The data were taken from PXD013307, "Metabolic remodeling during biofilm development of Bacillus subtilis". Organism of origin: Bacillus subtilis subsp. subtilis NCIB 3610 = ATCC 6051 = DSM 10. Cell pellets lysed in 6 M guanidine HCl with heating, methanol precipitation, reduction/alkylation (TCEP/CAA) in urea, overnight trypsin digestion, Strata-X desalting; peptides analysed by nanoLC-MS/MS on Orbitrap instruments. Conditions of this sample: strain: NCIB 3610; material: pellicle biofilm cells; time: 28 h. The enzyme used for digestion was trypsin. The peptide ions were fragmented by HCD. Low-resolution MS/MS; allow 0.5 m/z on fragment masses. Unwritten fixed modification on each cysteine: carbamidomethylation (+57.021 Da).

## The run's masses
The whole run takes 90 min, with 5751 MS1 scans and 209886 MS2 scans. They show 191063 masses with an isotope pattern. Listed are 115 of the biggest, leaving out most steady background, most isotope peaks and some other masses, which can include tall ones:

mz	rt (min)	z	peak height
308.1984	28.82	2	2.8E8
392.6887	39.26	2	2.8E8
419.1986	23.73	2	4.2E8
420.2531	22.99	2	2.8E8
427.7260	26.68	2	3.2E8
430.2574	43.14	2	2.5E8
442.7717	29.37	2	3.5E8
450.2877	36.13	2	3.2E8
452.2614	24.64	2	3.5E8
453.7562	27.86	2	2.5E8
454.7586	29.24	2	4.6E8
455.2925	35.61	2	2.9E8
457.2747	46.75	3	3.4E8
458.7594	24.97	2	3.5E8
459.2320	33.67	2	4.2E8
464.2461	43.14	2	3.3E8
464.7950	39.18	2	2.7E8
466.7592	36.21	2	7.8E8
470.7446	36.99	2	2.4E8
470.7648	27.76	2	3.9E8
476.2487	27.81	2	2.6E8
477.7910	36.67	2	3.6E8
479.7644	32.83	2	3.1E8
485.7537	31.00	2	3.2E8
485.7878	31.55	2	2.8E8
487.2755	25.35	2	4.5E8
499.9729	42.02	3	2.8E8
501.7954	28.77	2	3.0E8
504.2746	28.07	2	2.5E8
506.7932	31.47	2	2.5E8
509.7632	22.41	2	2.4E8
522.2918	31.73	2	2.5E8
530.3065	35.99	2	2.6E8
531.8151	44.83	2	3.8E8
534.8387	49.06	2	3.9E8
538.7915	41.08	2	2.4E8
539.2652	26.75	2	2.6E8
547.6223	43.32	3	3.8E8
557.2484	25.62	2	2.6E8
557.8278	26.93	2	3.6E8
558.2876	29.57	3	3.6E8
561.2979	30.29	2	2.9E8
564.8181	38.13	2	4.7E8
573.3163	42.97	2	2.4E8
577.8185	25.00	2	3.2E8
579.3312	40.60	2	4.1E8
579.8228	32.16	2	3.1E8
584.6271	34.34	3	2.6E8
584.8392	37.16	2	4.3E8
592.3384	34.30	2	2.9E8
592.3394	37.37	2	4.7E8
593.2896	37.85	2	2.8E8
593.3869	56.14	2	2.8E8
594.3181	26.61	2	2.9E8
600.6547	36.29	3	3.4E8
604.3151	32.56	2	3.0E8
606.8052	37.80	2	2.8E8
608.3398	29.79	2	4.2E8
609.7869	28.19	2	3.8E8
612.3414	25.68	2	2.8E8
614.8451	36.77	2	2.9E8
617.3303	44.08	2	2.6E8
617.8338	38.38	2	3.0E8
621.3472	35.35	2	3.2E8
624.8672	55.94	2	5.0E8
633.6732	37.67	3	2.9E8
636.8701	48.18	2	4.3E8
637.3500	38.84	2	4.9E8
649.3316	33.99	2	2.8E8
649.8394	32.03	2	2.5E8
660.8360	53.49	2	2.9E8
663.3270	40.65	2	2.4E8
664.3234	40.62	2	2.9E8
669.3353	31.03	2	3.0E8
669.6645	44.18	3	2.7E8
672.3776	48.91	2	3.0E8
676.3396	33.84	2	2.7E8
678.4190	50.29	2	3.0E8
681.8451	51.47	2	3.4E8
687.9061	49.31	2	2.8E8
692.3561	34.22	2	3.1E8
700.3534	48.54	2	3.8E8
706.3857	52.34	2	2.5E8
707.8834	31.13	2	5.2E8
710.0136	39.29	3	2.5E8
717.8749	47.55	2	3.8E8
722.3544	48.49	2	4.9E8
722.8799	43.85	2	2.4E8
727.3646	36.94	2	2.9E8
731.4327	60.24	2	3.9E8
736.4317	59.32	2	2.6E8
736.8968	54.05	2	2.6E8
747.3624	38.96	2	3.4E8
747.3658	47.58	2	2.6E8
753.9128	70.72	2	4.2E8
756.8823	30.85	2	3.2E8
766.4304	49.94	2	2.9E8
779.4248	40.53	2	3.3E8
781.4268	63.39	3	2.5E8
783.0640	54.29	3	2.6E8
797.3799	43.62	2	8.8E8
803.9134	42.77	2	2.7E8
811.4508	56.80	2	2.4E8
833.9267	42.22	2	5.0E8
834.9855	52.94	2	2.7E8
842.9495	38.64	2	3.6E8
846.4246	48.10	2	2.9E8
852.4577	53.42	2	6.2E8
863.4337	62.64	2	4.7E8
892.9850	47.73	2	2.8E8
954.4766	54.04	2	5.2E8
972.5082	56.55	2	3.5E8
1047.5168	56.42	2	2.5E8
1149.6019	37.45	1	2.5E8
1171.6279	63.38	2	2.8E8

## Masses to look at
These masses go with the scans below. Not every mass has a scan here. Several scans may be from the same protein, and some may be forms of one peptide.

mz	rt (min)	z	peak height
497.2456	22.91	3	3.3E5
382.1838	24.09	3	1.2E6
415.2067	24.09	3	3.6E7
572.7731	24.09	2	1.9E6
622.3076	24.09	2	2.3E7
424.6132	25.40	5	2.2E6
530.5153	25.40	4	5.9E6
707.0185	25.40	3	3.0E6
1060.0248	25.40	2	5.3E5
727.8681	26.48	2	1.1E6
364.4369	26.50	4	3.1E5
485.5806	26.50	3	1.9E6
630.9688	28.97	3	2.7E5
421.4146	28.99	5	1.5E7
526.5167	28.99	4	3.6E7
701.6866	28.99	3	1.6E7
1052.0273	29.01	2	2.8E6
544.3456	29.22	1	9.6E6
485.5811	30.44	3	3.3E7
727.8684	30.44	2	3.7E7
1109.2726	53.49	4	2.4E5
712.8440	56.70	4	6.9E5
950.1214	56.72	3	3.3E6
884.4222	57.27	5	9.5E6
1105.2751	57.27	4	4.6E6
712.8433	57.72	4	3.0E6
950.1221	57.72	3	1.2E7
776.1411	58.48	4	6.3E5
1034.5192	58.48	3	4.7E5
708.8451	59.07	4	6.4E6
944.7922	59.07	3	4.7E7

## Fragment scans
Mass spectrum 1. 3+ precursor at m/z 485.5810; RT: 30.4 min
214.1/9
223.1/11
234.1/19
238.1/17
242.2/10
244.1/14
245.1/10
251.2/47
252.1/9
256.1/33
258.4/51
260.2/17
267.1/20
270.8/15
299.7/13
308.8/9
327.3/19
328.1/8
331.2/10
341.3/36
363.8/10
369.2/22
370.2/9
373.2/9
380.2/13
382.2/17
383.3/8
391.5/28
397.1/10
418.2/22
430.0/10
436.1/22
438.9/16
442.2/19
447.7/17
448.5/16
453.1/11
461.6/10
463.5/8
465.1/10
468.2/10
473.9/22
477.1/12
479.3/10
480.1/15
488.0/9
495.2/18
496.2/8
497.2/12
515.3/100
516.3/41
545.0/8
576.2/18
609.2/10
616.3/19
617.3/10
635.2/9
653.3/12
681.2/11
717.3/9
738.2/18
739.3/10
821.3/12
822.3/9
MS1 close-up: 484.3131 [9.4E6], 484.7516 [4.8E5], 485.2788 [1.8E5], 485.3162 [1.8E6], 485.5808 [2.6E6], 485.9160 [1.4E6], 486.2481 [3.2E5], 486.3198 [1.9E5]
Proposed peptide: LHEDWGTTPSAIK (prob. 0.99)
Protein: Urease subunit alpha (ureC, P77837)
Peak assignments: 260.2 = y2 | 331.2 = y3 | 418.2 = y4 | 515.3 = y5 | 258.4 = y5++ | 616.3 = y6 | 308.8 = y6++ | 717.3 = y7 | 251.2 = b2 | 380.2 = b3 | 495.2 = b4 | 681.2 = b5 | 341.3 = b5++ | 738.2 = b6 | 242.2 = y2-H2O | 497.2 = y5-H2O | 477.1 = b4-H2O | 223.1 = a2 | 516.3 = y5 M+1 | 739.3 = b6 M+1

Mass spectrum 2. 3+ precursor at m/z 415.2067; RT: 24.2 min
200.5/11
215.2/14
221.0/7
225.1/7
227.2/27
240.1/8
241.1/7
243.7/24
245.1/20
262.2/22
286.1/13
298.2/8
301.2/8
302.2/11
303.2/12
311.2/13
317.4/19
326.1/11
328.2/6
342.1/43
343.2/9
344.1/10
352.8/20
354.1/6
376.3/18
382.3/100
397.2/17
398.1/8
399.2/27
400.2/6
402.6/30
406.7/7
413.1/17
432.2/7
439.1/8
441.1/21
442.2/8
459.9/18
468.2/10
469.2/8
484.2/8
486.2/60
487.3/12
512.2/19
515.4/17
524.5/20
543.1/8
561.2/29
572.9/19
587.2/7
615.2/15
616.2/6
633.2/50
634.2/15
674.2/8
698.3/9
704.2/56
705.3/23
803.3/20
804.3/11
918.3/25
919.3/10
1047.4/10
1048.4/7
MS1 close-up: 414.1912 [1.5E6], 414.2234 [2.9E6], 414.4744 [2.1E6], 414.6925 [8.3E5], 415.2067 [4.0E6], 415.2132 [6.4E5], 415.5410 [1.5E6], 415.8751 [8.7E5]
Proposed peptide: VPEDVAFSHSR (prob. 0.99)
Protein: Urease subunit alpha (ureC, P77837)
Peak assignments: 262.2 = y2 | 399.2 = y3 | 486.2 = y4 | 243.7 = y4++ | 633.2 = y5 | 317.4 = y5++ | 704.2 = y6 | 352.8 = y6++ | 803.3 = y7 | 402.6 = y7++ | 918.3 = y8 | 459.9 = y8++ | 1047.4 = y9 | 524.5 = y9++ | 572.9 = y10++ | 382.3 = y10+++ | 326.1 = b3 | 441.1 = b4 | 221.0 = b4++ | 245.1 = y2-NH3 | 468.2 = y4-H2O | 298.2 = a3 | 400.2 = y3 M+1 | 442.2 = b4 M+1 | 487.3 = y4 M+1 | 634.2 = y5 M+1 | 705.3 = y6 M+1 | 804.3 = y7 M+1 | 919.3 = y8 M+1 | 1048.4 = y9 M+1

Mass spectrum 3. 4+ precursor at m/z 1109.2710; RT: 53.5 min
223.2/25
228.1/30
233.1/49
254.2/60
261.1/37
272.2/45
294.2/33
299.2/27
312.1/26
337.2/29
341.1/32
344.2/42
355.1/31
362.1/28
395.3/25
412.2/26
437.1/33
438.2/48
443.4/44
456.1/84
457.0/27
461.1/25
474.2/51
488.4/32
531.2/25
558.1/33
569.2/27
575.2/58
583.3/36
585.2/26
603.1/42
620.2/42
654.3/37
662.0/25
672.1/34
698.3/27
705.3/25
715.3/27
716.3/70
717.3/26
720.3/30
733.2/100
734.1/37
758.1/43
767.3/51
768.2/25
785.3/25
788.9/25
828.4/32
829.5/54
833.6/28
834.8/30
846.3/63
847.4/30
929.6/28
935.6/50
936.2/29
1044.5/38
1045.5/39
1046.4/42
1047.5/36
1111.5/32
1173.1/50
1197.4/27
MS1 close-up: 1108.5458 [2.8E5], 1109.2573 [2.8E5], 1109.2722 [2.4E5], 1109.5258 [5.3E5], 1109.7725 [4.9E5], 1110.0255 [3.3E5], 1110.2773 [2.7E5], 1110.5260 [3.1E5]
Proposed peptide: LASYANILPSSTTPTIPYTVNTMDEHLDMMM[Oxidation]VCHHLDAK (prob. 0.25); or LASYANILPSSTTPTIPYTVNTMDEHLDMM[Oxidation]MVCHHLDAK (prob. 0.25); or LASYANILPSSTTPTIPYTVNTMDEHLDM[Oxidation]MMVCHHLDAK (prob. 0.20); or LASYANILPSSTTPTIPYTVNTM[Oxidation]DEHLDMMMVCHHLDAK (prob. 0.15)
These differ only in where the modification sits.
Protein: Urease subunit alpha (ureC, P77837)
Peak assignments for the leading candidate: 583.3 = y5 | 720.3 = y6 | 935.6 = y23+++ | 272.2 = b3 | 620.2 = b6 | 733.2 = b7 | 846.3 = b8 | 1046.4 = b20++ | 715.3 = b7-H2O | 705.3 = a7 | 734.1 = b7 M+1 | 847.4 = b8 M+1

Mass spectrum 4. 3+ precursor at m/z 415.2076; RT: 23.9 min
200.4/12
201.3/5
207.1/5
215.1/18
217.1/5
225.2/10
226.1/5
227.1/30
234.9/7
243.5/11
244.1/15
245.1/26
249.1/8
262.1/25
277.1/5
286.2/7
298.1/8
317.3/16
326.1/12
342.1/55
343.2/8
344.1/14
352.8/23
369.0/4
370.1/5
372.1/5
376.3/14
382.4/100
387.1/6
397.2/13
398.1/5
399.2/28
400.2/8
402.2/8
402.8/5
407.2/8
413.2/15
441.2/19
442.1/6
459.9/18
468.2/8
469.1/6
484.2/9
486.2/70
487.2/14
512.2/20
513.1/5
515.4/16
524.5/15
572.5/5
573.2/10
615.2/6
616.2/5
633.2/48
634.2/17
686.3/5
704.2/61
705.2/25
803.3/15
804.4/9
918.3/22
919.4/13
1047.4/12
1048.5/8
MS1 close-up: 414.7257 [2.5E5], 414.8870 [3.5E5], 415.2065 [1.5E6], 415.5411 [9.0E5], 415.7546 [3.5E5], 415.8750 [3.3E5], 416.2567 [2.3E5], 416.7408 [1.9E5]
Same precursor as scan 2 and at about the same time. The peaks in common include scan 2's y7, y7++, y8, y8++, y9, y9++, y10++ and y10+++.
Proposed peptide: VPEDVAFSHSR (prob. 0.99)
Protein: Urease subunit alpha (ureC, P77837)
Peak assignments: 262.1 = y2 | 399.2 = y3 | 486.2 = y4 | 243.5 = y4++ | 633.2 = y5 | 317.3 = y5++ | 704.2 = y6 | 352.8 = y6++ | 803.3 = y7 | 402.2 = y7++ | 918.3 = y8 | 459.9 = y8++ | 1047.4 = y9 | 524.5 = y9++ | 573.2 = y10++ | 382.4 = y10+++ | 326.1 = b3 | 441.2 = b4 | 468.2 = y4-H2O | 615.2 = y5-H2O | 686.3 = y6-H2O | 298.1 = a3 | 413.2 = a4 | 400.2 = y3 M+1 | 442.1 = b4 M+1 | 487.2 = y4 M+1 | 634.2 = y5 M+1 | 705.2 = y6 M+1 | 804.4 = y7 M+1 | 919.4 = y8 M+1 | 1048.5 = y9 M+1

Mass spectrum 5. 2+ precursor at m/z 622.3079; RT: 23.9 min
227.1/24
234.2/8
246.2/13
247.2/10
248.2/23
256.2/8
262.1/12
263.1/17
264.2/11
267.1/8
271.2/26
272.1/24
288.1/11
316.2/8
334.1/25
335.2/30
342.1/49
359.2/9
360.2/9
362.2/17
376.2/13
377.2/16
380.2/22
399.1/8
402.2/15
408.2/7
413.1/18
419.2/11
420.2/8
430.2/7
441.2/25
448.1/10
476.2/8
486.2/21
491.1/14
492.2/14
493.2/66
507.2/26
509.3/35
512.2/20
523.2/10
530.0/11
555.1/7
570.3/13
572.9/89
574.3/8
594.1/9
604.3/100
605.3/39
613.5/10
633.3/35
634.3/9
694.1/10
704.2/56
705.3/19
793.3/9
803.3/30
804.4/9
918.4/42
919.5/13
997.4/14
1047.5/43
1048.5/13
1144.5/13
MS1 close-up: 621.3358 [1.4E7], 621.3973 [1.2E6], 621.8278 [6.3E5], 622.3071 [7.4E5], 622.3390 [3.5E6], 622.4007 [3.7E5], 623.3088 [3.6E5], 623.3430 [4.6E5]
Same neutral mass as scan 4, at another charge and at about the same time. The peaks in common include that scan's y4, y5, y6, y7, y7++, y8, y9 and y10++.
Proposed peptide: VPEDVAFSHSR (prob. 0.99)
Protein: Urease subunit alpha (ureC, P77837)
Peak assignments: 262.1 = y2 | 399.1 = y3 | 486.2 = y4 | 633.3 = y5 | 704.2 = y6 | 803.3 = y7 | 402.2 = y7++ | 918.4 = y8 | 1047.5 = y9 | 1144.5 = y10 | 572.9 = y10++ | 441.2 = b4 | 413.1 = a4 | 512.2 = a5 | 613.5 = p-H2O++ | 634.3 = y5 M+1 | 705.3 = y6 M+1 | 804.4 = y7 M+1 | 919.5 = y8 M+1 | 1048.5 = y9 M+1

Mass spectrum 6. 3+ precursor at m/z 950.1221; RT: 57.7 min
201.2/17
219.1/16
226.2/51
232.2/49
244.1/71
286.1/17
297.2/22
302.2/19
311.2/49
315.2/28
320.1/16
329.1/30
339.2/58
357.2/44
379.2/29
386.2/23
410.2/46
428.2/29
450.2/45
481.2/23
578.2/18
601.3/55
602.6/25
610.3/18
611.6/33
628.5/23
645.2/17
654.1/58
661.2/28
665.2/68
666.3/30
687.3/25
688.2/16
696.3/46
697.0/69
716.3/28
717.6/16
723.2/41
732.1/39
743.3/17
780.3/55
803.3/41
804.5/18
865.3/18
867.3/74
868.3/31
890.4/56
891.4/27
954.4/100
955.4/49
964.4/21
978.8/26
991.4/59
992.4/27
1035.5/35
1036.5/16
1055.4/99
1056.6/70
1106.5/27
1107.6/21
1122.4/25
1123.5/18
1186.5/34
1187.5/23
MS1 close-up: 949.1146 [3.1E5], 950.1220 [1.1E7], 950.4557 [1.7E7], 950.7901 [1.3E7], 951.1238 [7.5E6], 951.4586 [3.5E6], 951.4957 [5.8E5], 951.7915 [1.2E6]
Proposed peptide: AATIAAEDILHDIGAISMTSSDSQAM[Oxidation]GR (prob. 0.99)
Protein: Urease subunit alpha (ureC, P77837)
Peak assignments: 232.2 = y2 | 379.2 = y3 | 450.2 = y4 | 578.2 = y5 | 665.2 = y6 | 780.3 = y7 | 867.3 = y8 | 954.4 = y9 | 1055.4 = y10 | 1186.5 = y11 | 244.1 = b3 | 357.2 = b4 | 428.2 = b5 | 743.3 = b8 | 1106.5 = b11 | 696.3 = b14++ | 732.1 = b15++ | 991.4 = b20++ | 1035.5 = b21++ | 339.2 = b4-H2O | 410.2 = b5-H2O | 481.2 = b6-H2O | 610.3 = b7-H2O | 687.3 = b14-H2O++ | 666.3 = y6 M+1 | 868.3 = y8 M+1 | 955.4 = y9 M+1 | 1056.6 = y10 M+1 | 1107.6 = b11 M+1 | 1187.5 = y11 M+1

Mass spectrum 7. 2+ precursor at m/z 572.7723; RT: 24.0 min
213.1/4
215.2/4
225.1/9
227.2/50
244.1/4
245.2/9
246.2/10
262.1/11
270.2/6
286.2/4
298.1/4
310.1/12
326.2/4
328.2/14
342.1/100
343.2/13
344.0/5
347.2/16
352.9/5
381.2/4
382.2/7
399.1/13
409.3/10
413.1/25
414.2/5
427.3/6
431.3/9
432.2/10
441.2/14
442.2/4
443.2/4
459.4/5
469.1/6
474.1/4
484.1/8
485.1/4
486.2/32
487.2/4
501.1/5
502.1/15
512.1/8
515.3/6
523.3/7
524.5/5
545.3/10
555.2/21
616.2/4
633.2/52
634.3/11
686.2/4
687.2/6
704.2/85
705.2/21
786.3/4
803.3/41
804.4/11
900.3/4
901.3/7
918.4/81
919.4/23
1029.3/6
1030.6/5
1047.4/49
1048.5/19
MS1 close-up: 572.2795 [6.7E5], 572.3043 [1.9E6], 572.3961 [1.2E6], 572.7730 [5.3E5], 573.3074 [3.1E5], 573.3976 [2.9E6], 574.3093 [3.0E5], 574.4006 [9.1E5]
Relative to scan 2, this peptide measures about 99.07 Da lighter. The two peak together, so the shorter may have broken off the longer in the ion source. Shared peaks include scan 2's y2, y3, y4, y5, y6, y7, y8 and y9. Shifted by that mass: that scan's b3 to 227.2 (b2 here), b4 to 342.1 (b3 here).
Proposed peptide: PEDVAFSHSR (prob. 0.99)
Protein: Urease subunit alpha (ureC, P77837)
Peak assignments: 262.1 = y2 | 399.1 = y3 | 486.2 = y4 | 633.2 = y5 | 704.2 = y6 | 803.3 = y7 | 918.4 = y8 | 1047.4 = y9 | 227.2 = b2 | 342.1 = b3 | 441.2 = b4 | 512.1 = b5 | 244.1 = y2-H2O | 245.2 = y2-NH3 | 381.2 = y3-H2O | 382.2 = y3-NH3 | 469.1 = y4-NH3 | 616.2 = y5-NH3 | 686.2 = y6-H2O | 687.2 = y6-NH3 | 786.3 = y7-NH3 | 1029.3 = y9-H2O | 413.1 = a4 | 442.2 = b4 M+1 | 487.2 = y4 M+1 | 634.3 = y5 M+1 | 705.2 = y6 M+1 | 804.4 = y7 M+1 | 919.4 = y8 M+1 | 1048.5 = y9 M+1

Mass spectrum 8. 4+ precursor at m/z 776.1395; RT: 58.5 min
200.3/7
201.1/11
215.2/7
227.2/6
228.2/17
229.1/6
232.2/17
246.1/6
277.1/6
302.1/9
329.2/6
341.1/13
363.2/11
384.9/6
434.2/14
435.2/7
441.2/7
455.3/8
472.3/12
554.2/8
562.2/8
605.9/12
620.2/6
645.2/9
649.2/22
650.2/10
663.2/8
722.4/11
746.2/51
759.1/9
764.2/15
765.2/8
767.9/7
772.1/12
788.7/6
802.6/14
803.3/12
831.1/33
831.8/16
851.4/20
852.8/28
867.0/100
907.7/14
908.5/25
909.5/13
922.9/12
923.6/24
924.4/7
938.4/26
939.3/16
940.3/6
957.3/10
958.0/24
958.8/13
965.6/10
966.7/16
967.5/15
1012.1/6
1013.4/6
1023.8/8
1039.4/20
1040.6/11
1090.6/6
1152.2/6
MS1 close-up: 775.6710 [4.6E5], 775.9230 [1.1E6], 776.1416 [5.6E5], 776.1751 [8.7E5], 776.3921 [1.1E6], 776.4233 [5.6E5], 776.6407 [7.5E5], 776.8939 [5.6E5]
Proposed peptide: IRAATIAAEDILHDIGAISMTSSDSQAMGR (prob. 0.99)
Protein: Urease subunit alpha (ureC, P77837)
Peak assignments: 232.2 = y2 | 363.2 = y3 | 434.2 = y4 | 562.2 = y5 | 649.2 = y6 | 764.2 = y7 | 851.4 = y8 | 938.4 = y9 | 1039.4 = y10 | 341.1 = b3 | 384.9 = b8++ | 746.2 = b14++ | 831.1 = b16++ | 922.9 = b18++ | 966.7 = b19++ | 802.6 = b15++ or y23+++ | 650.2 = y6 M+1 | 765.2 = y7 M+1 | 939.3 = y9 M+1

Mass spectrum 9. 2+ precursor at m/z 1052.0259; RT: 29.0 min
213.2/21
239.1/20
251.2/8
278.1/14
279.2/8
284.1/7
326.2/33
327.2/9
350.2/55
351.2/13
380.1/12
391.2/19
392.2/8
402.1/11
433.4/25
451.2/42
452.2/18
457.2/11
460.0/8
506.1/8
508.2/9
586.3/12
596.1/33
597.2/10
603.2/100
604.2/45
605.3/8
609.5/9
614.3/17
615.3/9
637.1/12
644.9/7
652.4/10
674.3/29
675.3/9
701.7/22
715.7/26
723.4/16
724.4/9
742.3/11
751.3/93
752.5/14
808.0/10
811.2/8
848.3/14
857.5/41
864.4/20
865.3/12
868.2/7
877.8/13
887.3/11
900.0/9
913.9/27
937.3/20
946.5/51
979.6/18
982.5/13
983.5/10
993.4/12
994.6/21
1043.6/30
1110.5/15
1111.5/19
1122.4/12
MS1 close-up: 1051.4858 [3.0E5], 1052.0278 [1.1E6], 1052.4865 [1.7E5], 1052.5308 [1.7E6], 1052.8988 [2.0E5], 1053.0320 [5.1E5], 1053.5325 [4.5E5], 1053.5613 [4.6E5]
Proposed peptide: VIHTYHIEGAGGGHAPDIMK (prob. 0.99)
Protein: Urease subunit alpha (ureC, P77837)
Peak assignments: 278.1 = y2 | 391.2 = y3 | 603.2 = y5 | 674.3 = y6 | 811.2 = y7 | 982.5 = y10 | 1110.5 = y12 | 213.2 = b2 | 350.2 = b3 | 451.2 = b4 | 614.3 = b5 | 751.3 = b6 | 864.4 = b7 | 993.4 = b8 | 723.4 = a6 | 586.3 = a5 or y5-NH3 | 351.2 = b3 M+1 | 604.2 = y5 M+1 | 615.3 = b5 M+1 | 675.3 = y6 M+1 | 865.3 = b7 M+1 | 983.5 = y10 M+1

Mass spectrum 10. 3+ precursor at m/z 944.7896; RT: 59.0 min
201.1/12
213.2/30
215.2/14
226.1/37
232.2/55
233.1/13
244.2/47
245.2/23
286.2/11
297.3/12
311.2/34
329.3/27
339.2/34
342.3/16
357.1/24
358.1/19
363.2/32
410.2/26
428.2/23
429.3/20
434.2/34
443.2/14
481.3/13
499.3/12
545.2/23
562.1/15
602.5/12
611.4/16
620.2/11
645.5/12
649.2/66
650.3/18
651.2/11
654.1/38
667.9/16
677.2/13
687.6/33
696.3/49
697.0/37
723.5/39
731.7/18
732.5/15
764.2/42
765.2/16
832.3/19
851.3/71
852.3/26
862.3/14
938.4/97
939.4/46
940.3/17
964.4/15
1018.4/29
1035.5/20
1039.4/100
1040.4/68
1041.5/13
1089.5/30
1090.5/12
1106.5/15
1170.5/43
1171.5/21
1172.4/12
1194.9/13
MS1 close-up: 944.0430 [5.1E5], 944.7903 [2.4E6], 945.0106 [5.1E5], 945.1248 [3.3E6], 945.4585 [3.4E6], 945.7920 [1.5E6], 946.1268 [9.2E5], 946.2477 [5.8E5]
Relative to scan 6, the neutral mass is about 16.00 Da lighter. Shared peaks include that scan's b3, b4, b5, b11, b14++, b15++, b21++ and y2. Moved by the same mass: scan 6's y3 to 363.2, y4 to 434.2, y5 to 562.1, y6 to 649.2, y7 to 764.2.
Proposed peptide: AATIAAEDILHDIGAISMTSSDSQAMGR (prob. 0.99)
Protein: Urease subunit alpha (ureC, P77837)
Peak assignments: 232.2 = y2 | 363.2 = y3 | 434.2 = y4 | 562.1 = y5 | 649.2 = y6 | 764.2 = y7 | 851.3 = y8 | 938.4 = y9 | 1039.4 = y10 | 1170.5 = y11 | 244.2 = b3 | 357.1 = b4 | 428.2 = b5 | 499.3 = b6 | 1106.5 = b11 | 611.4 = b12++ | 667.9 = b13++ | 696.3 = b14++ | 731.7 = b15++ | 1035.5 = b21++ | 545.2 = y5-NH3 | 226.1 = b3-H2O | 339.2 = b4-H2O | 410.2 = b5-H2O | 481.3 = b6-H2O | 687.6 = b14-H2O++ | 650.3 = y6 M+1 | 765.2 = y7 M+1 | 852.3 = y8 M+1 | 939.4 = y9 M+1 | 1040.4 = y10 M+1 | 1171.5 = y11 M+1

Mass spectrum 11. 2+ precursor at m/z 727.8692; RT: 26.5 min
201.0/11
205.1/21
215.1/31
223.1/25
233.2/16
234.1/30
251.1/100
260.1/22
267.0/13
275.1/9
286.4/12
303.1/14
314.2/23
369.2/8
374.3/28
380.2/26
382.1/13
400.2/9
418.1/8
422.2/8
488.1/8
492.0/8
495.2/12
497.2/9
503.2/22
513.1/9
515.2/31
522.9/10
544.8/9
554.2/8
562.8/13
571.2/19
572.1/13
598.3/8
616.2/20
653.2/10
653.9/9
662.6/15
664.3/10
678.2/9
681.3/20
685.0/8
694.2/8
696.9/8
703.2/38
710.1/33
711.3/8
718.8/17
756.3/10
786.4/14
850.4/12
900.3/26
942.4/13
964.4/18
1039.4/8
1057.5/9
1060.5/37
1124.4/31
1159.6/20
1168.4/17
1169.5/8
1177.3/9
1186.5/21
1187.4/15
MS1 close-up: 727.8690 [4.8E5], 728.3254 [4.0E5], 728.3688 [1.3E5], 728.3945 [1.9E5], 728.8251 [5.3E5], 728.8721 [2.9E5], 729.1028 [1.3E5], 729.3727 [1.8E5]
The same neutral mass as scan 1, at another charge, but 4 min earlier. Shared peaks include that scan's b2, b3, b4, b5, y2, y4, y5 and y6.
Proposed peptide: LHEDWGTTPSAIK (prob. 0.99)
Protein: Urease subunit alpha (ureC, P77837)
Peak assignments: 260.1 = y2 | 418.1 = y4 | 515.2 = y5 | 616.2 = y6 | 251.1 = b2 | 380.2 = b3 | 495.2 = b4 | 681.3 = b5 | 1124.4 = b10 | 562.8 = b10++ | 314.2 = y3-NH3 | 400.2 = y4-H2O | 497.2 = y5-H2O | 942.4 = y9-H2O | 223.1 = a2 | 653.2 = a5 | 598.3 = y6-H2O or b11++ | 718.8 = p-H2O++

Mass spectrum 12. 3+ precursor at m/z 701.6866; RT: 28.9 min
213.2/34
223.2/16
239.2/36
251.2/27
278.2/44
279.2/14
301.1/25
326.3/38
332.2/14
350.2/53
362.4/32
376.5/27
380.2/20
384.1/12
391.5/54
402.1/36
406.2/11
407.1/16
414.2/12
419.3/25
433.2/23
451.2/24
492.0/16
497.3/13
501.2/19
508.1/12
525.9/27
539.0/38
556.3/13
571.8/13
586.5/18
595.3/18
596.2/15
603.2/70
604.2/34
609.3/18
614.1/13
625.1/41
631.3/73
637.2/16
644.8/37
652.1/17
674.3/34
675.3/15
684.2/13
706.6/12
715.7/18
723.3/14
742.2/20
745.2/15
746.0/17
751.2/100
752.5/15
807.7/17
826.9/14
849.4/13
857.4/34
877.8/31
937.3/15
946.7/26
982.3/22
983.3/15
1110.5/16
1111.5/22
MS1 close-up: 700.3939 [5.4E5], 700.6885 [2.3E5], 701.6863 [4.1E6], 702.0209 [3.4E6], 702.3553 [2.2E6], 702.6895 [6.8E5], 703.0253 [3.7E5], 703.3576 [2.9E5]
Same neutral mass as scan 9, at another charge and at about the same time. Recurring here: scan 9's b4, b5, y2, y3, y5, y6, y10 and y12.
Proposed peptide: VIHTYHIEGAGGGHAPDIMK (prob. 0.99)
Protein: Urease subunit alpha (ureC, P77837)
Peak assignments: 278.2 = y2 | 391.5 = y3 | 603.2 = y5 | 674.3 = y6 | 406.2 = y7++ | 982.3 = y10 | 492.0 = y10++ | 1110.5 = y12 | 414.2 = y13+++ | 745.2 = y15++ | 826.9 = y16++ | 877.8 = y17++ | 631.3 = y18+++ | 213.2 = b2 | 350.2 = b3 | 451.2 = b4 | 614.1 = b5 | 376.5 = b6++ | 525.9 = b9++ | 715.7 = b14++ | 501.2 = b15+++ | 857.4 = b17++ | 571.8 = b17+++ | 332.2 = b3-H2O | 433.2 = b4-H2O or b7++ | 497.3 = b8++ or y15+++ | 609.3 = b12-H2O++ or b18+++ | 751.2 = b15++ or b6 | 604.2 = y5 M+1 | 675.3 = y6 M+1 | 983.3 = y10 M+1

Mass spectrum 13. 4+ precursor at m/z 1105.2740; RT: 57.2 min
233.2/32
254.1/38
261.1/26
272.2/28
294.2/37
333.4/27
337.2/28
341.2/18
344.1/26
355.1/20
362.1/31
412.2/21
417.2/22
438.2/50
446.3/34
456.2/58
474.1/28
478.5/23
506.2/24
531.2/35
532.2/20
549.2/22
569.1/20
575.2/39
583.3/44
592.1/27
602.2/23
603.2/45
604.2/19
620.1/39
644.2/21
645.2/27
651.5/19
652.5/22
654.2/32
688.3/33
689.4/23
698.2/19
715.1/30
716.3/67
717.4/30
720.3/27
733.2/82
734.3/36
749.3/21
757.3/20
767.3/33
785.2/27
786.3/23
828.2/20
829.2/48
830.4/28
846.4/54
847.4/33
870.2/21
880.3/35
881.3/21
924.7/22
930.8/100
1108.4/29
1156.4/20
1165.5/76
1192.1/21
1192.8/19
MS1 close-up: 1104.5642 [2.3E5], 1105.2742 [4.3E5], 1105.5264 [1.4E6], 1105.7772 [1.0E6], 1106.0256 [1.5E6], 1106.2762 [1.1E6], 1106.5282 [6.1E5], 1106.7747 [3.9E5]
Proposed peptide: LASYANILPSSTTPTIPYTVNTMDEHLDMMMVCHHLDAK (prob. 0.90)
Protein: Urease subunit alpha (ureC, P77837)
Peak assignments: 446.3 = y4 | 583.3 = y5 | 720.3 = y6 | 880.3 = y7 | 272.2 = b3 | 506.2 = b5 | 620.1 = b6 | 733.2 = b7 | 846.4 = b8 | 417.2 = b4-H2O | 602.2 = b6-H2O | 734.3 = b7 M+1 | 847.4 = b8 M+1 | 881.3 = y7 M+1

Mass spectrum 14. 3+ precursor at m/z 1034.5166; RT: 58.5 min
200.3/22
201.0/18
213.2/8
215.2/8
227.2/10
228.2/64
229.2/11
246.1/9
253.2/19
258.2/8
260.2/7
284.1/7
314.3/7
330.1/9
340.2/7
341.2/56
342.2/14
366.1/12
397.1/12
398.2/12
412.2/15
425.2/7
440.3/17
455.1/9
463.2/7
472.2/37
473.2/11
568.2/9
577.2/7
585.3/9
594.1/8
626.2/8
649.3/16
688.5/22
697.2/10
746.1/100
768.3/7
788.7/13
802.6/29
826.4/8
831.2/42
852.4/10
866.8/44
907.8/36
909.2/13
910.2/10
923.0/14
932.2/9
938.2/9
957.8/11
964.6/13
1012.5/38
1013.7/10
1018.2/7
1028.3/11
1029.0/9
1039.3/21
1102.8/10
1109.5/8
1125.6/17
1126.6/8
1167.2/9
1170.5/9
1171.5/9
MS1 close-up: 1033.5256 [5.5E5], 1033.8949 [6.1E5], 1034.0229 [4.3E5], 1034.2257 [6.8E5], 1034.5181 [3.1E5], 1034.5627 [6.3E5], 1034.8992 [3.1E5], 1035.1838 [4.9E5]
The same neutral mass as scan 8, at another charge and at about the same time. The peaks in common include that scan's b3, b14++, b16++, b18++, y6, y9 and y10.
Proposed peptide: IRAATIAAEDILHDIGAISMTSSDSQAMGR (prob. 0.99)
Protein: Urease subunit alpha (ureC, P77837)
Peak assignments: 649.3 = y6 | 938.2 = y9 | 1039.3 = y10 | 1170.5 = y11 | 1102.8 = y21++ | 341.2 = b3 | 412.2 = b4 | 626.2 = b6 | 768.3 = b8 | 1012.5 = b10 | 1125.6 = b11 | 746.1 = b14++ | 831.2 = b16++ | 866.8 = b17++ | 923.0 = b18++ | 215.2 = y2-NH3 | 253.2 = b2-NH3 | 688.5 = b13++ or b20+++ | 802.6 = b15++ or y23+++ | 957.8 = b28+++ or b19-H2O++ | 1126.6 = b11 M+1

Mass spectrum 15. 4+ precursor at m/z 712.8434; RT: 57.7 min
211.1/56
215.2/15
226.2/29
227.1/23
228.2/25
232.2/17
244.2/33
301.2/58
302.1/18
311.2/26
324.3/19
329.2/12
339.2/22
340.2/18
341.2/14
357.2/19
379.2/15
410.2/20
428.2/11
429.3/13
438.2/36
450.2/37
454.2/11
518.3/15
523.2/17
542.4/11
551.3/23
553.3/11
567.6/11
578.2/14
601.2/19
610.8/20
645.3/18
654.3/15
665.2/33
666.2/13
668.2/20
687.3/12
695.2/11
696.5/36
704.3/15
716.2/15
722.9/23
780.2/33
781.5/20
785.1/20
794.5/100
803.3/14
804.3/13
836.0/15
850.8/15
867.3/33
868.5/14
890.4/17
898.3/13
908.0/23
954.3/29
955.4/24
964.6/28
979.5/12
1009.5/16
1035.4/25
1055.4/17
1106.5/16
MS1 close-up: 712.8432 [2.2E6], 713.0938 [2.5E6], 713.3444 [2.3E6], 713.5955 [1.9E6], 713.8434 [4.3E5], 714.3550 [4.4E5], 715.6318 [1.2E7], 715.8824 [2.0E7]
The same neutral mass as scan 6, at another charge and at about the same time. Shared peaks include that scan's y3, y4, y5, y6, y7, y8, y9 and y10.
Proposed peptide: AATIAAEDILHDIGAISMTSSDSQAM[Oxidation]GR (prob. 0.99)
Protein: Urease subunit alpha (ureC, P77837)
Peak assignments: 232.2 = y2 | 379.2 = y3 | 450.2 = y4 | 578.2 = y5 | 665.2 = y6 | 780.2 = y7 | 867.3 = y8 | 954.3 = y9 | 1055.4 = y10 | 244.2 = b3 | 357.2 = b4 | 428.2 = b5 | 1106.5 = b11 | 696.5 = b14++ | 339.2 = b4-H2O | 410.2 = b5-H2O | 666.2 = y6 M+1

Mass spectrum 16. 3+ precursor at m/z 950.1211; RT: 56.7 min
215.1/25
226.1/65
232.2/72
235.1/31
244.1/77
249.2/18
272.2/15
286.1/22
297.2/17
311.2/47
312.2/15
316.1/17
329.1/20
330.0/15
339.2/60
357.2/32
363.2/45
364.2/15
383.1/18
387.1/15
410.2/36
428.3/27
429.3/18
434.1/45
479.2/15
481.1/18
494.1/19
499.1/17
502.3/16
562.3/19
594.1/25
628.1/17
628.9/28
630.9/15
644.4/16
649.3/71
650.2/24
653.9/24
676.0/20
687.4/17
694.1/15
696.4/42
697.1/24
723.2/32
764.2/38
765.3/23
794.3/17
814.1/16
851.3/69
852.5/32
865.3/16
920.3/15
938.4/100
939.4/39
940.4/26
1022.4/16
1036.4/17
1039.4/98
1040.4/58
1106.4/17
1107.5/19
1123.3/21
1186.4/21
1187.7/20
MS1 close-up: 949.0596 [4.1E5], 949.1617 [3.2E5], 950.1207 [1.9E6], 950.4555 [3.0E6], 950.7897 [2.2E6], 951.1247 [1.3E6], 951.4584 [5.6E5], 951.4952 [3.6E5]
The same precursor as scan 6. A modification may sit on another residue here, which would move the fragments between the two sites. Recurring here: that scan's b3, b4, b5, b11, b14++, y2 and y11.
Proposed peptide: AATIAAEDILHDIGAISM[Oxidation]TSSDSQAMGR (prob. 0.99)
Protein: Urease subunit alpha (ureC, P77837)
Peak assignments: 232.2 = y2 | 363.2 = y3 | 434.1 = y4 | 562.3 = y5 | 649.3 = y6 | 764.2 = y7 | 851.3 = y8 | 938.4 = y9 | 1039.4 = y10 | 1186.4 = y11 | 244.1 = b3 | 357.2 = b4 | 428.3 = b5 | 499.1 = b6 | 628.1 = b7 | 1106.4 = b11 | 696.4 = b14++ | 920.3 = y9-H2O | 1022.4 = y10-NH3 | 226.1 = b3-H2O | 339.2 = b4-H2O | 410.2 = b5-H2O | 481.1 = b6-H2O | 687.4 = b14-H2O++ | 329.1 = a4 | 364.2 = y3 M+1 | 650.2 = y6 M+1 | 765.3 = y7 M+1 | 939.4 = y9 M+1 | 1040.4 = y10 M+1

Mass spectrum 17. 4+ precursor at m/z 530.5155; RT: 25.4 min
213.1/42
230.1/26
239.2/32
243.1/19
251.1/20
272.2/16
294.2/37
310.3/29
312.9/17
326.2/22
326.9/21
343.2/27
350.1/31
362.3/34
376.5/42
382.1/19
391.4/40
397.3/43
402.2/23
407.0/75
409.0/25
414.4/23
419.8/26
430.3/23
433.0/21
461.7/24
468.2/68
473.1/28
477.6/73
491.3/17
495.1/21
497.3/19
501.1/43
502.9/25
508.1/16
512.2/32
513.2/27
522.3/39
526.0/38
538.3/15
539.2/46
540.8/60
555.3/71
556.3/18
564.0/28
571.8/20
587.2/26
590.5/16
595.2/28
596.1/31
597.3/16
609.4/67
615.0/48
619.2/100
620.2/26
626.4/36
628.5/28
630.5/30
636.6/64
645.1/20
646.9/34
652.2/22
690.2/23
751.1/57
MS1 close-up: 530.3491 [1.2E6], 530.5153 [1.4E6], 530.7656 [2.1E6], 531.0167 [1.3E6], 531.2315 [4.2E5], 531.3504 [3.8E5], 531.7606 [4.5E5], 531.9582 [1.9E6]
Against scan 12, this peptide measures about 15.99 Da heavier. Recurring here: that scan's b2, b3 and b15+++. Moved by the same mass, divided by the ion's charge: scan 12's y2 to 294.2, y3 to 407.0, y5 to 619.2, y6 to 690.2, y18+++ to 636.6.
Proposed peptide: VIHTYHIEGAGGGHAPDIM[Oxidation]K (prob. 0.99)
Protein: Urease subunit alpha (ureC, P77837)
Peak assignments: 294.2 = y2 | 407.0 = y3 | 522.3 = y4 | 619.2 = y5 | 310.3 = y5++ | 690.2 = y6 | 564.0 = y12++ | 628.5 = y13++ | 636.6 = y18+++ | 213.1 = b2 | 350.1 = b3 | 646.9 = b13++ | 501.1 = b15+++ | 376.5 = y12+++ or b6++ | 751.1 = b15++ or b6 | 620.2 = y5 M+1

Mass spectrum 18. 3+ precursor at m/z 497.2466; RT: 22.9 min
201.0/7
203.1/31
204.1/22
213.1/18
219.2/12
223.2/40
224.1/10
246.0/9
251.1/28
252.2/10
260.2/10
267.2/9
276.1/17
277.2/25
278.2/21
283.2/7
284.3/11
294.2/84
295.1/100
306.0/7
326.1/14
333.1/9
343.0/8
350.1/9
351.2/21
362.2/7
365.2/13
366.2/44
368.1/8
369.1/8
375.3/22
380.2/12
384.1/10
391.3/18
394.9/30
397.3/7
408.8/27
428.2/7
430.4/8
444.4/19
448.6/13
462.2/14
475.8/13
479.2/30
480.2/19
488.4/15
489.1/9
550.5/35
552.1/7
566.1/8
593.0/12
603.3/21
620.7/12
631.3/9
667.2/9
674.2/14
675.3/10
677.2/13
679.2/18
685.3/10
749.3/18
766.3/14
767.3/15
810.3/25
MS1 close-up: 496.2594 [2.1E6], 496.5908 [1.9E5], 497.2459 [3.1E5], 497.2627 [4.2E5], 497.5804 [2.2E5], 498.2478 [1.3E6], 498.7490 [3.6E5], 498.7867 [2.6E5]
Against scan 9, this peptide measures about 613.32 Da lighter. Recurring here: scan 9's y3, y5 and y6. Moved by the same mass: that scan's b7 to 251.1 (b2 here), b8 to 380.2 (b3 here).
Proposed peptide: HIEGAGGGHAPDIMK (prob. 0.99)
Protein: Urease subunit alpha (ureC, P77837)
Peak assignments: 391.3 = y3 | 603.3 = y5 | 674.2 = y6 | 251.1 = b2 | 380.2 = b3 | 219.2 = b4++ | 283.2 = b6++ | 679.2 = b8 | 408.8 = b9++ | 444.4 = b10++ | 550.5 = b12++ | 260.2 = y2-H2O | 397.3 = y7-H2O++ | 362.2 = b3-H2O | 223.2 = a2

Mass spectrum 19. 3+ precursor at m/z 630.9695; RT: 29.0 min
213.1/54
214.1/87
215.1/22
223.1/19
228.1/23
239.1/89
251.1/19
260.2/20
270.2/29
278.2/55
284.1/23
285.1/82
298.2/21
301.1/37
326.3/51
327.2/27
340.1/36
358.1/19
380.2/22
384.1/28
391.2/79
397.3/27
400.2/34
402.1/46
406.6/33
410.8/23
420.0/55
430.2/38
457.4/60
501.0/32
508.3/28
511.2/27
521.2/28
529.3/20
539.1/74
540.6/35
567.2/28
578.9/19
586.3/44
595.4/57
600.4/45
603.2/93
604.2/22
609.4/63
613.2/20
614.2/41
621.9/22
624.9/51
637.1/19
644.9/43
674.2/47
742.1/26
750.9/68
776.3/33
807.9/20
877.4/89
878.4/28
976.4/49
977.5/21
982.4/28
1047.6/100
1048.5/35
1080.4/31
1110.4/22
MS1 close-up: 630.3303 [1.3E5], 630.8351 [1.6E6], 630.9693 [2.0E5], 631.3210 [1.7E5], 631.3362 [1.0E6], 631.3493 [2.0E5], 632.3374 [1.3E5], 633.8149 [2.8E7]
Relative to scan 9, the neutral mass is about 212.15 Da lighter. The peaks in common include that scan's y2, y3, y5, y6, y10 and y12. Shifted by that mass: scan 9's b4 to 239.1 (b2 here), b5 to 402.1 (b3 here), b6 to 539.1 (b4 here).
Proposed peptide: HTYHIEGAGGGHAPDIMK (prob. 0.99)
Protein: Urease subunit alpha (ureC, P77837)
Peak assignments: 278.2 = y2 | 391.2 = y3 | 603.2 = y5 | 674.2 = y6 | 982.4 = y10 | 1110.4 = y12 | 877.4 = y17++ | 239.1 = b2 | 402.1 = b3 | 539.1 = b4 | 270.2 = b4++ | 1080.4 = b11 | 540.6 = b11++ | 609.4 = b12++ | 644.9 = b13++ | 750.9 = b15++ | 501.0 = b15+++ | 384.1 = b3-H2O | 521.2 = b4-H2O | 511.2 = a4 | 406.6 = b12+++ or y7++ | 624.9 = p-H2O+++ | 604.2 = y5 M+1

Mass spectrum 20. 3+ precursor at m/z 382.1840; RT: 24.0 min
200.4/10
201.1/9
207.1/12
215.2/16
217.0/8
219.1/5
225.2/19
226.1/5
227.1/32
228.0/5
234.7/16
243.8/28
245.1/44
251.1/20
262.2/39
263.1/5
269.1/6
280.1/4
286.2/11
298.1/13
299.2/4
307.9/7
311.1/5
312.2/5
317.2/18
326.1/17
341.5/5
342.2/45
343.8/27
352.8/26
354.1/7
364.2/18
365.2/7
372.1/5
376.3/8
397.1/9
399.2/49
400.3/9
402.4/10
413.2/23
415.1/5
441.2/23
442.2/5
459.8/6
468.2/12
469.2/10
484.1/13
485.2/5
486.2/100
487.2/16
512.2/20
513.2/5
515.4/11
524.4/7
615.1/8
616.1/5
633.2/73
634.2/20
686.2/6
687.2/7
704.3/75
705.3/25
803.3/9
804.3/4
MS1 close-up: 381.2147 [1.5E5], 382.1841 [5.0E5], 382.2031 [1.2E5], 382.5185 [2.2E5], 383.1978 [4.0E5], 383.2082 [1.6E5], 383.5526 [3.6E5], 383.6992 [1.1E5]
Same neutral mass as scan 7, at another charge and at about the same time. The peaks in common include that scan's b4, b5, y2, y3, y4, y5, y6 and y7.
Proposed peptide: PEDVAFSHSR (prob. 0.99)
Protein: Urease subunit alpha (ureC, P77837)
Peak assignments: 262.2 = y2 | 399.2 = y3 | 486.2 = y4 | 243.8 = y4++ | 633.2 = y5 | 317.2 = y5++ | 704.3 = y6 | 352.8 = y6++ | 803.3 = y7 | 402.4 = y7++ | 459.8 = y8++ | 524.4 = y9++ | 227.1 = b2 | 342.2 = b3 | 441.2 = b4 | 512.2 = b5 | 245.1 = y2-NH3 | 468.2 = y4-H2O | 413.2 = a4 | 400.3 = y3 M+1 | 487.2 = y4 M+1 | 513.2 = b5 M+1 | 634.2 = y5 M+1 | 705.3 = y6 M+1 | 804.3 = y7 M+1

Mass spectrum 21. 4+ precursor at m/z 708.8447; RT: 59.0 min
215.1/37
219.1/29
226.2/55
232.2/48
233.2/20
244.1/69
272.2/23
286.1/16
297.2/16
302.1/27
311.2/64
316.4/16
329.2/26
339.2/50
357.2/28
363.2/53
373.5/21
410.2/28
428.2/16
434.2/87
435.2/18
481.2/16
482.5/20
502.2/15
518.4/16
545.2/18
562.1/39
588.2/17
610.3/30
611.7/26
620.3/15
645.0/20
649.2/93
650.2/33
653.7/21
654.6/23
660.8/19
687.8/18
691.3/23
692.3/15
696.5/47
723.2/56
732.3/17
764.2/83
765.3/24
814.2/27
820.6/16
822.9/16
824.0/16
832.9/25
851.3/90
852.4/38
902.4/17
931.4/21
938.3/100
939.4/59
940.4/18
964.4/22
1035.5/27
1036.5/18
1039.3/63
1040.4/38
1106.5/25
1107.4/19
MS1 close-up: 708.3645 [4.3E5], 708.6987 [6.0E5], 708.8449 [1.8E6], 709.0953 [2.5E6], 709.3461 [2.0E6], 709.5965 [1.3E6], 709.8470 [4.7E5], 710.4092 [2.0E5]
The same neutral mass as scan 10, in a different charge state and at about the same time. Recurring here: scan 10's y3, y4, y5, y6, y7, y8, y9 and y10.
Proposed peptide: AATIAAEDILHDIGAISMTSSDSQAMGR (prob. 0.99)
Protein: Urease subunit alpha (ureC, P77837)
Peak assignments: 232.2 = y2 | 363.2 = y3 | 434.2 = y4 | 562.1 = y5 | 649.2 = y6 | 764.2 = y7 | 851.3 = y8 | 938.3 = y9 | 1039.3 = y10 | 244.1 = b3 | 357.2 = b4 | 428.2 = b5 | 1106.5 = b11 | 696.5 = b14++ | 732.3 = b15++ | 1035.5 = b21++ | 545.2 = y5-NH3 | 339.2 = b4-H2O | 410.2 = b5-H2O | 481.2 = b6-H2O | 610.3 = b7-H2O | 822.9 = b17-H2O++ | 329.2 = a4 | 435.2 = y4 M+1 | 650.2 = y6 M+1 | 765.3 = y7 M+1 | 852.4 = y8 M+1 | 939.4 = y9 M+1 | 1040.4 = y10 M+1 | 1107.4 = b11 M+1

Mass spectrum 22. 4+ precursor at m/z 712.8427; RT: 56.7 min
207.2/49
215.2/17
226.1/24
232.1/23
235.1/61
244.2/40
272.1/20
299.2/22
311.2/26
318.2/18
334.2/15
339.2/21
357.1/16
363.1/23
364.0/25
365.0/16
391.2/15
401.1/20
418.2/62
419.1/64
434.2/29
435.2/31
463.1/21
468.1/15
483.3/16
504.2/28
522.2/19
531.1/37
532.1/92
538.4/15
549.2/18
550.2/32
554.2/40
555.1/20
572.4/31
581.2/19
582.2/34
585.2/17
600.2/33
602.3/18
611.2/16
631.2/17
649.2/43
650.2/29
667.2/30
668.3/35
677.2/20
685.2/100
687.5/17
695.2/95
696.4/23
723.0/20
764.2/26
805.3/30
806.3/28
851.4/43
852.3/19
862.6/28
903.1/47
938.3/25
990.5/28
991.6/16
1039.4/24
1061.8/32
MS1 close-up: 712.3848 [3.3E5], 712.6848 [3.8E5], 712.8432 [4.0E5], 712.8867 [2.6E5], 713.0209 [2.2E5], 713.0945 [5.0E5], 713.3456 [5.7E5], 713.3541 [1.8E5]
Same neutral mass as scan 16, at another charge and at about the same time. Recurring here: that scan's y2, y3, y4, y6, y7, y8, y9 and y10.
Proposed peptide: AATIAAEDILHDIGAISM[Oxidation]TSSDSQAMGR (prob. 0.99)
Protein: Urease subunit alpha (ureC, P77837)
Peak assignments: 232.1 = y2 | 363.1 = y3 | 434.2 = y4 | 649.2 = y6 | 764.2 = y7 | 851.4 = y8 | 938.3 = y9 | 1039.4 = y10 | 903.1 = y26+++ | 244.2 = b3 | 357.1 = b4 | 554.2 = b11++ | 226.1 = b3-H2O | 339.2 = b4-H2O | 687.5 = b14-H2O++ | 723.0 = b15-H2O++ | 990.5 = b20-H2O++ | 852.3 = y8 M+1

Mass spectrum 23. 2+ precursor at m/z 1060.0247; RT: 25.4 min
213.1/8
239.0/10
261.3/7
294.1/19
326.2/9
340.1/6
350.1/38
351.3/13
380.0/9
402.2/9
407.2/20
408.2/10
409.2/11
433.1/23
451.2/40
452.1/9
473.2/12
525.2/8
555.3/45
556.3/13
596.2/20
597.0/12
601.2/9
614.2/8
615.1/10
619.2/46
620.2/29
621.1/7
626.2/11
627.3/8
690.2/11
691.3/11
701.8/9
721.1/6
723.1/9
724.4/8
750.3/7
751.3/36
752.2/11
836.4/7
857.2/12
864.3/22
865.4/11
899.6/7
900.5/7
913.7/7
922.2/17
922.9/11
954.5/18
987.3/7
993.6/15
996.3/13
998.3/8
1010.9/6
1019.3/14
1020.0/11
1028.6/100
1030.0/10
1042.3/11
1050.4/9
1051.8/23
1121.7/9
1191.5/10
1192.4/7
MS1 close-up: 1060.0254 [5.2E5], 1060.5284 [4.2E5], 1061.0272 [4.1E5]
The same neutral mass as scan 17, at another charge and at about the same time. Recurring here: that scan's b2, b3, y2, y3, y5 and y6.
Proposed peptide: VIHTYHIEGAGGGHAPDIM[Oxidation]K (prob. 0.99)
Protein: Urease subunit alpha (ureC, P77837)
Peak assignments: 294.1 = y2 | 407.2 = y3 | 619.2 = y5 | 690.2 = y6 | 998.3 = y10 | 213.1 = b2 | 350.1 = b3 | 451.2 = b4 | 614.2 = b5 | 751.3 = b6 | 864.3 = b7 | 993.6 = b8 | 1050.4 = b9 | 1121.7 = b10 | 601.2 = y5-H2O | 433.1 = b4-H2O | 596.2 = b5-H2O | 836.4 = a7 | 351.3 = b3 M+1 | 452.1 = b4 M+1 | 752.2 = b6 M+1 | 865.4 = b7 M+1

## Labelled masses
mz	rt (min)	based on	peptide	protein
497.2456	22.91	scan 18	HIEGAGGGHAPDIMK	ureC
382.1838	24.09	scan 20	PEDVAFSHSR	ureC
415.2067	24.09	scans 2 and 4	VPEDVAFSHSR	ureC
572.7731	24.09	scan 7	PEDVAFSHSR	ureC
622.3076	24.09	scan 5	VPEDVAFSHSR	ureC
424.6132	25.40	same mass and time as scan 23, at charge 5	VIHTYHIEGAGGGHAPDIM[Oxidation]K	ureC
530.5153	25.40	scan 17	VIHTYHIEGAGGGHAPDIM[Oxidation]K	ureC
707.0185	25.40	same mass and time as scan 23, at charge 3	VIHTYHIEGAGGGHAPDIM[Oxidation]K	ureC
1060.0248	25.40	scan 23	VIHTYHIEGAGGGHAPDIM[Oxidation]K	ureC
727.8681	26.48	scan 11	LHEDWGTTPSAIK	ureC
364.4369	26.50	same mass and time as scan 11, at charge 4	LHEDWGTTPSAIK	ureC
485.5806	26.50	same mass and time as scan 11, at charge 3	LHEDWGTTPSAIK	ureC
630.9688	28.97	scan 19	HTYHIEGAGGGHAPDIMK	ureC
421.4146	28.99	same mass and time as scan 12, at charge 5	VIHTYHIEGAGGGHAPDIMK	ureC
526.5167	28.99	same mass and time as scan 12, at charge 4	VIHTYHIEGAGGGHAPDIMK	ureC
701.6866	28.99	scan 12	VIHTYHIEGAGGGHAPDIMK	ureC
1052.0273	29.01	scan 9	VIHTYHIEGAGGGHAPDIMK	ureC
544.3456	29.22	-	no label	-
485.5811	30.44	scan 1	LHEDWGTTPSAIK	ureC
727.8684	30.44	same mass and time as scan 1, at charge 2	LHEDWGTTPSAIK	ureC
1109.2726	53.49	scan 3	LASYANILPSSTTPTIPYTVNTMDEHLDMMM[Oxidation]VCHHLDAK (site uncertain)	ureC
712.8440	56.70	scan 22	AATIAAEDILHDIGAISM[Oxidation]TSSDSQAMGR	ureC
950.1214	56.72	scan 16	AATIAAEDILHDIGAISM[Oxidation]TSSDSQAMGR	ureC
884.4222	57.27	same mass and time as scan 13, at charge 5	LASYANILPSSTTPTIPYTVNTMDEHLDMMMVCHHLDAK	ureC
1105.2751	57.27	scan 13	LASYANILPSSTTPTIPYTVNTMDEHLDMMMVCHHLDAK	ureC
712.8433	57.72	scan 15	AATIAAEDILHDIGAISMTSSDSQAM[Oxidation]GR	ureC
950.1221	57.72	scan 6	AATIAAEDILHDIGAISMTSSDSQAM[Oxidation]GR	ureC
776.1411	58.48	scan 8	IRAATIAAEDILHDIGAISMTSSDSQAMGR	ureC
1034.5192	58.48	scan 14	IRAATIAAEDILHDIGAISMTSSDSQAMGR	ureC
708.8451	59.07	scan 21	AATIAAEDILHDIGAISMTSSDSQAMGR	ureC
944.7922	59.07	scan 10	AATIAAEDILHDIGAISMTSSDSQAMGR	ureC

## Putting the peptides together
- Scans 1, 2, 3, 4, 5, 6, 7, 8, 9, 10, 11, 12, 13, 14, 15, 16, 17, 18, 19, 20, 21, 22 and 23: 9 peptides of Urease subunit alpha (ureC, P77837). These scans cover residues 221-233 and 270-369 of its 569 residues.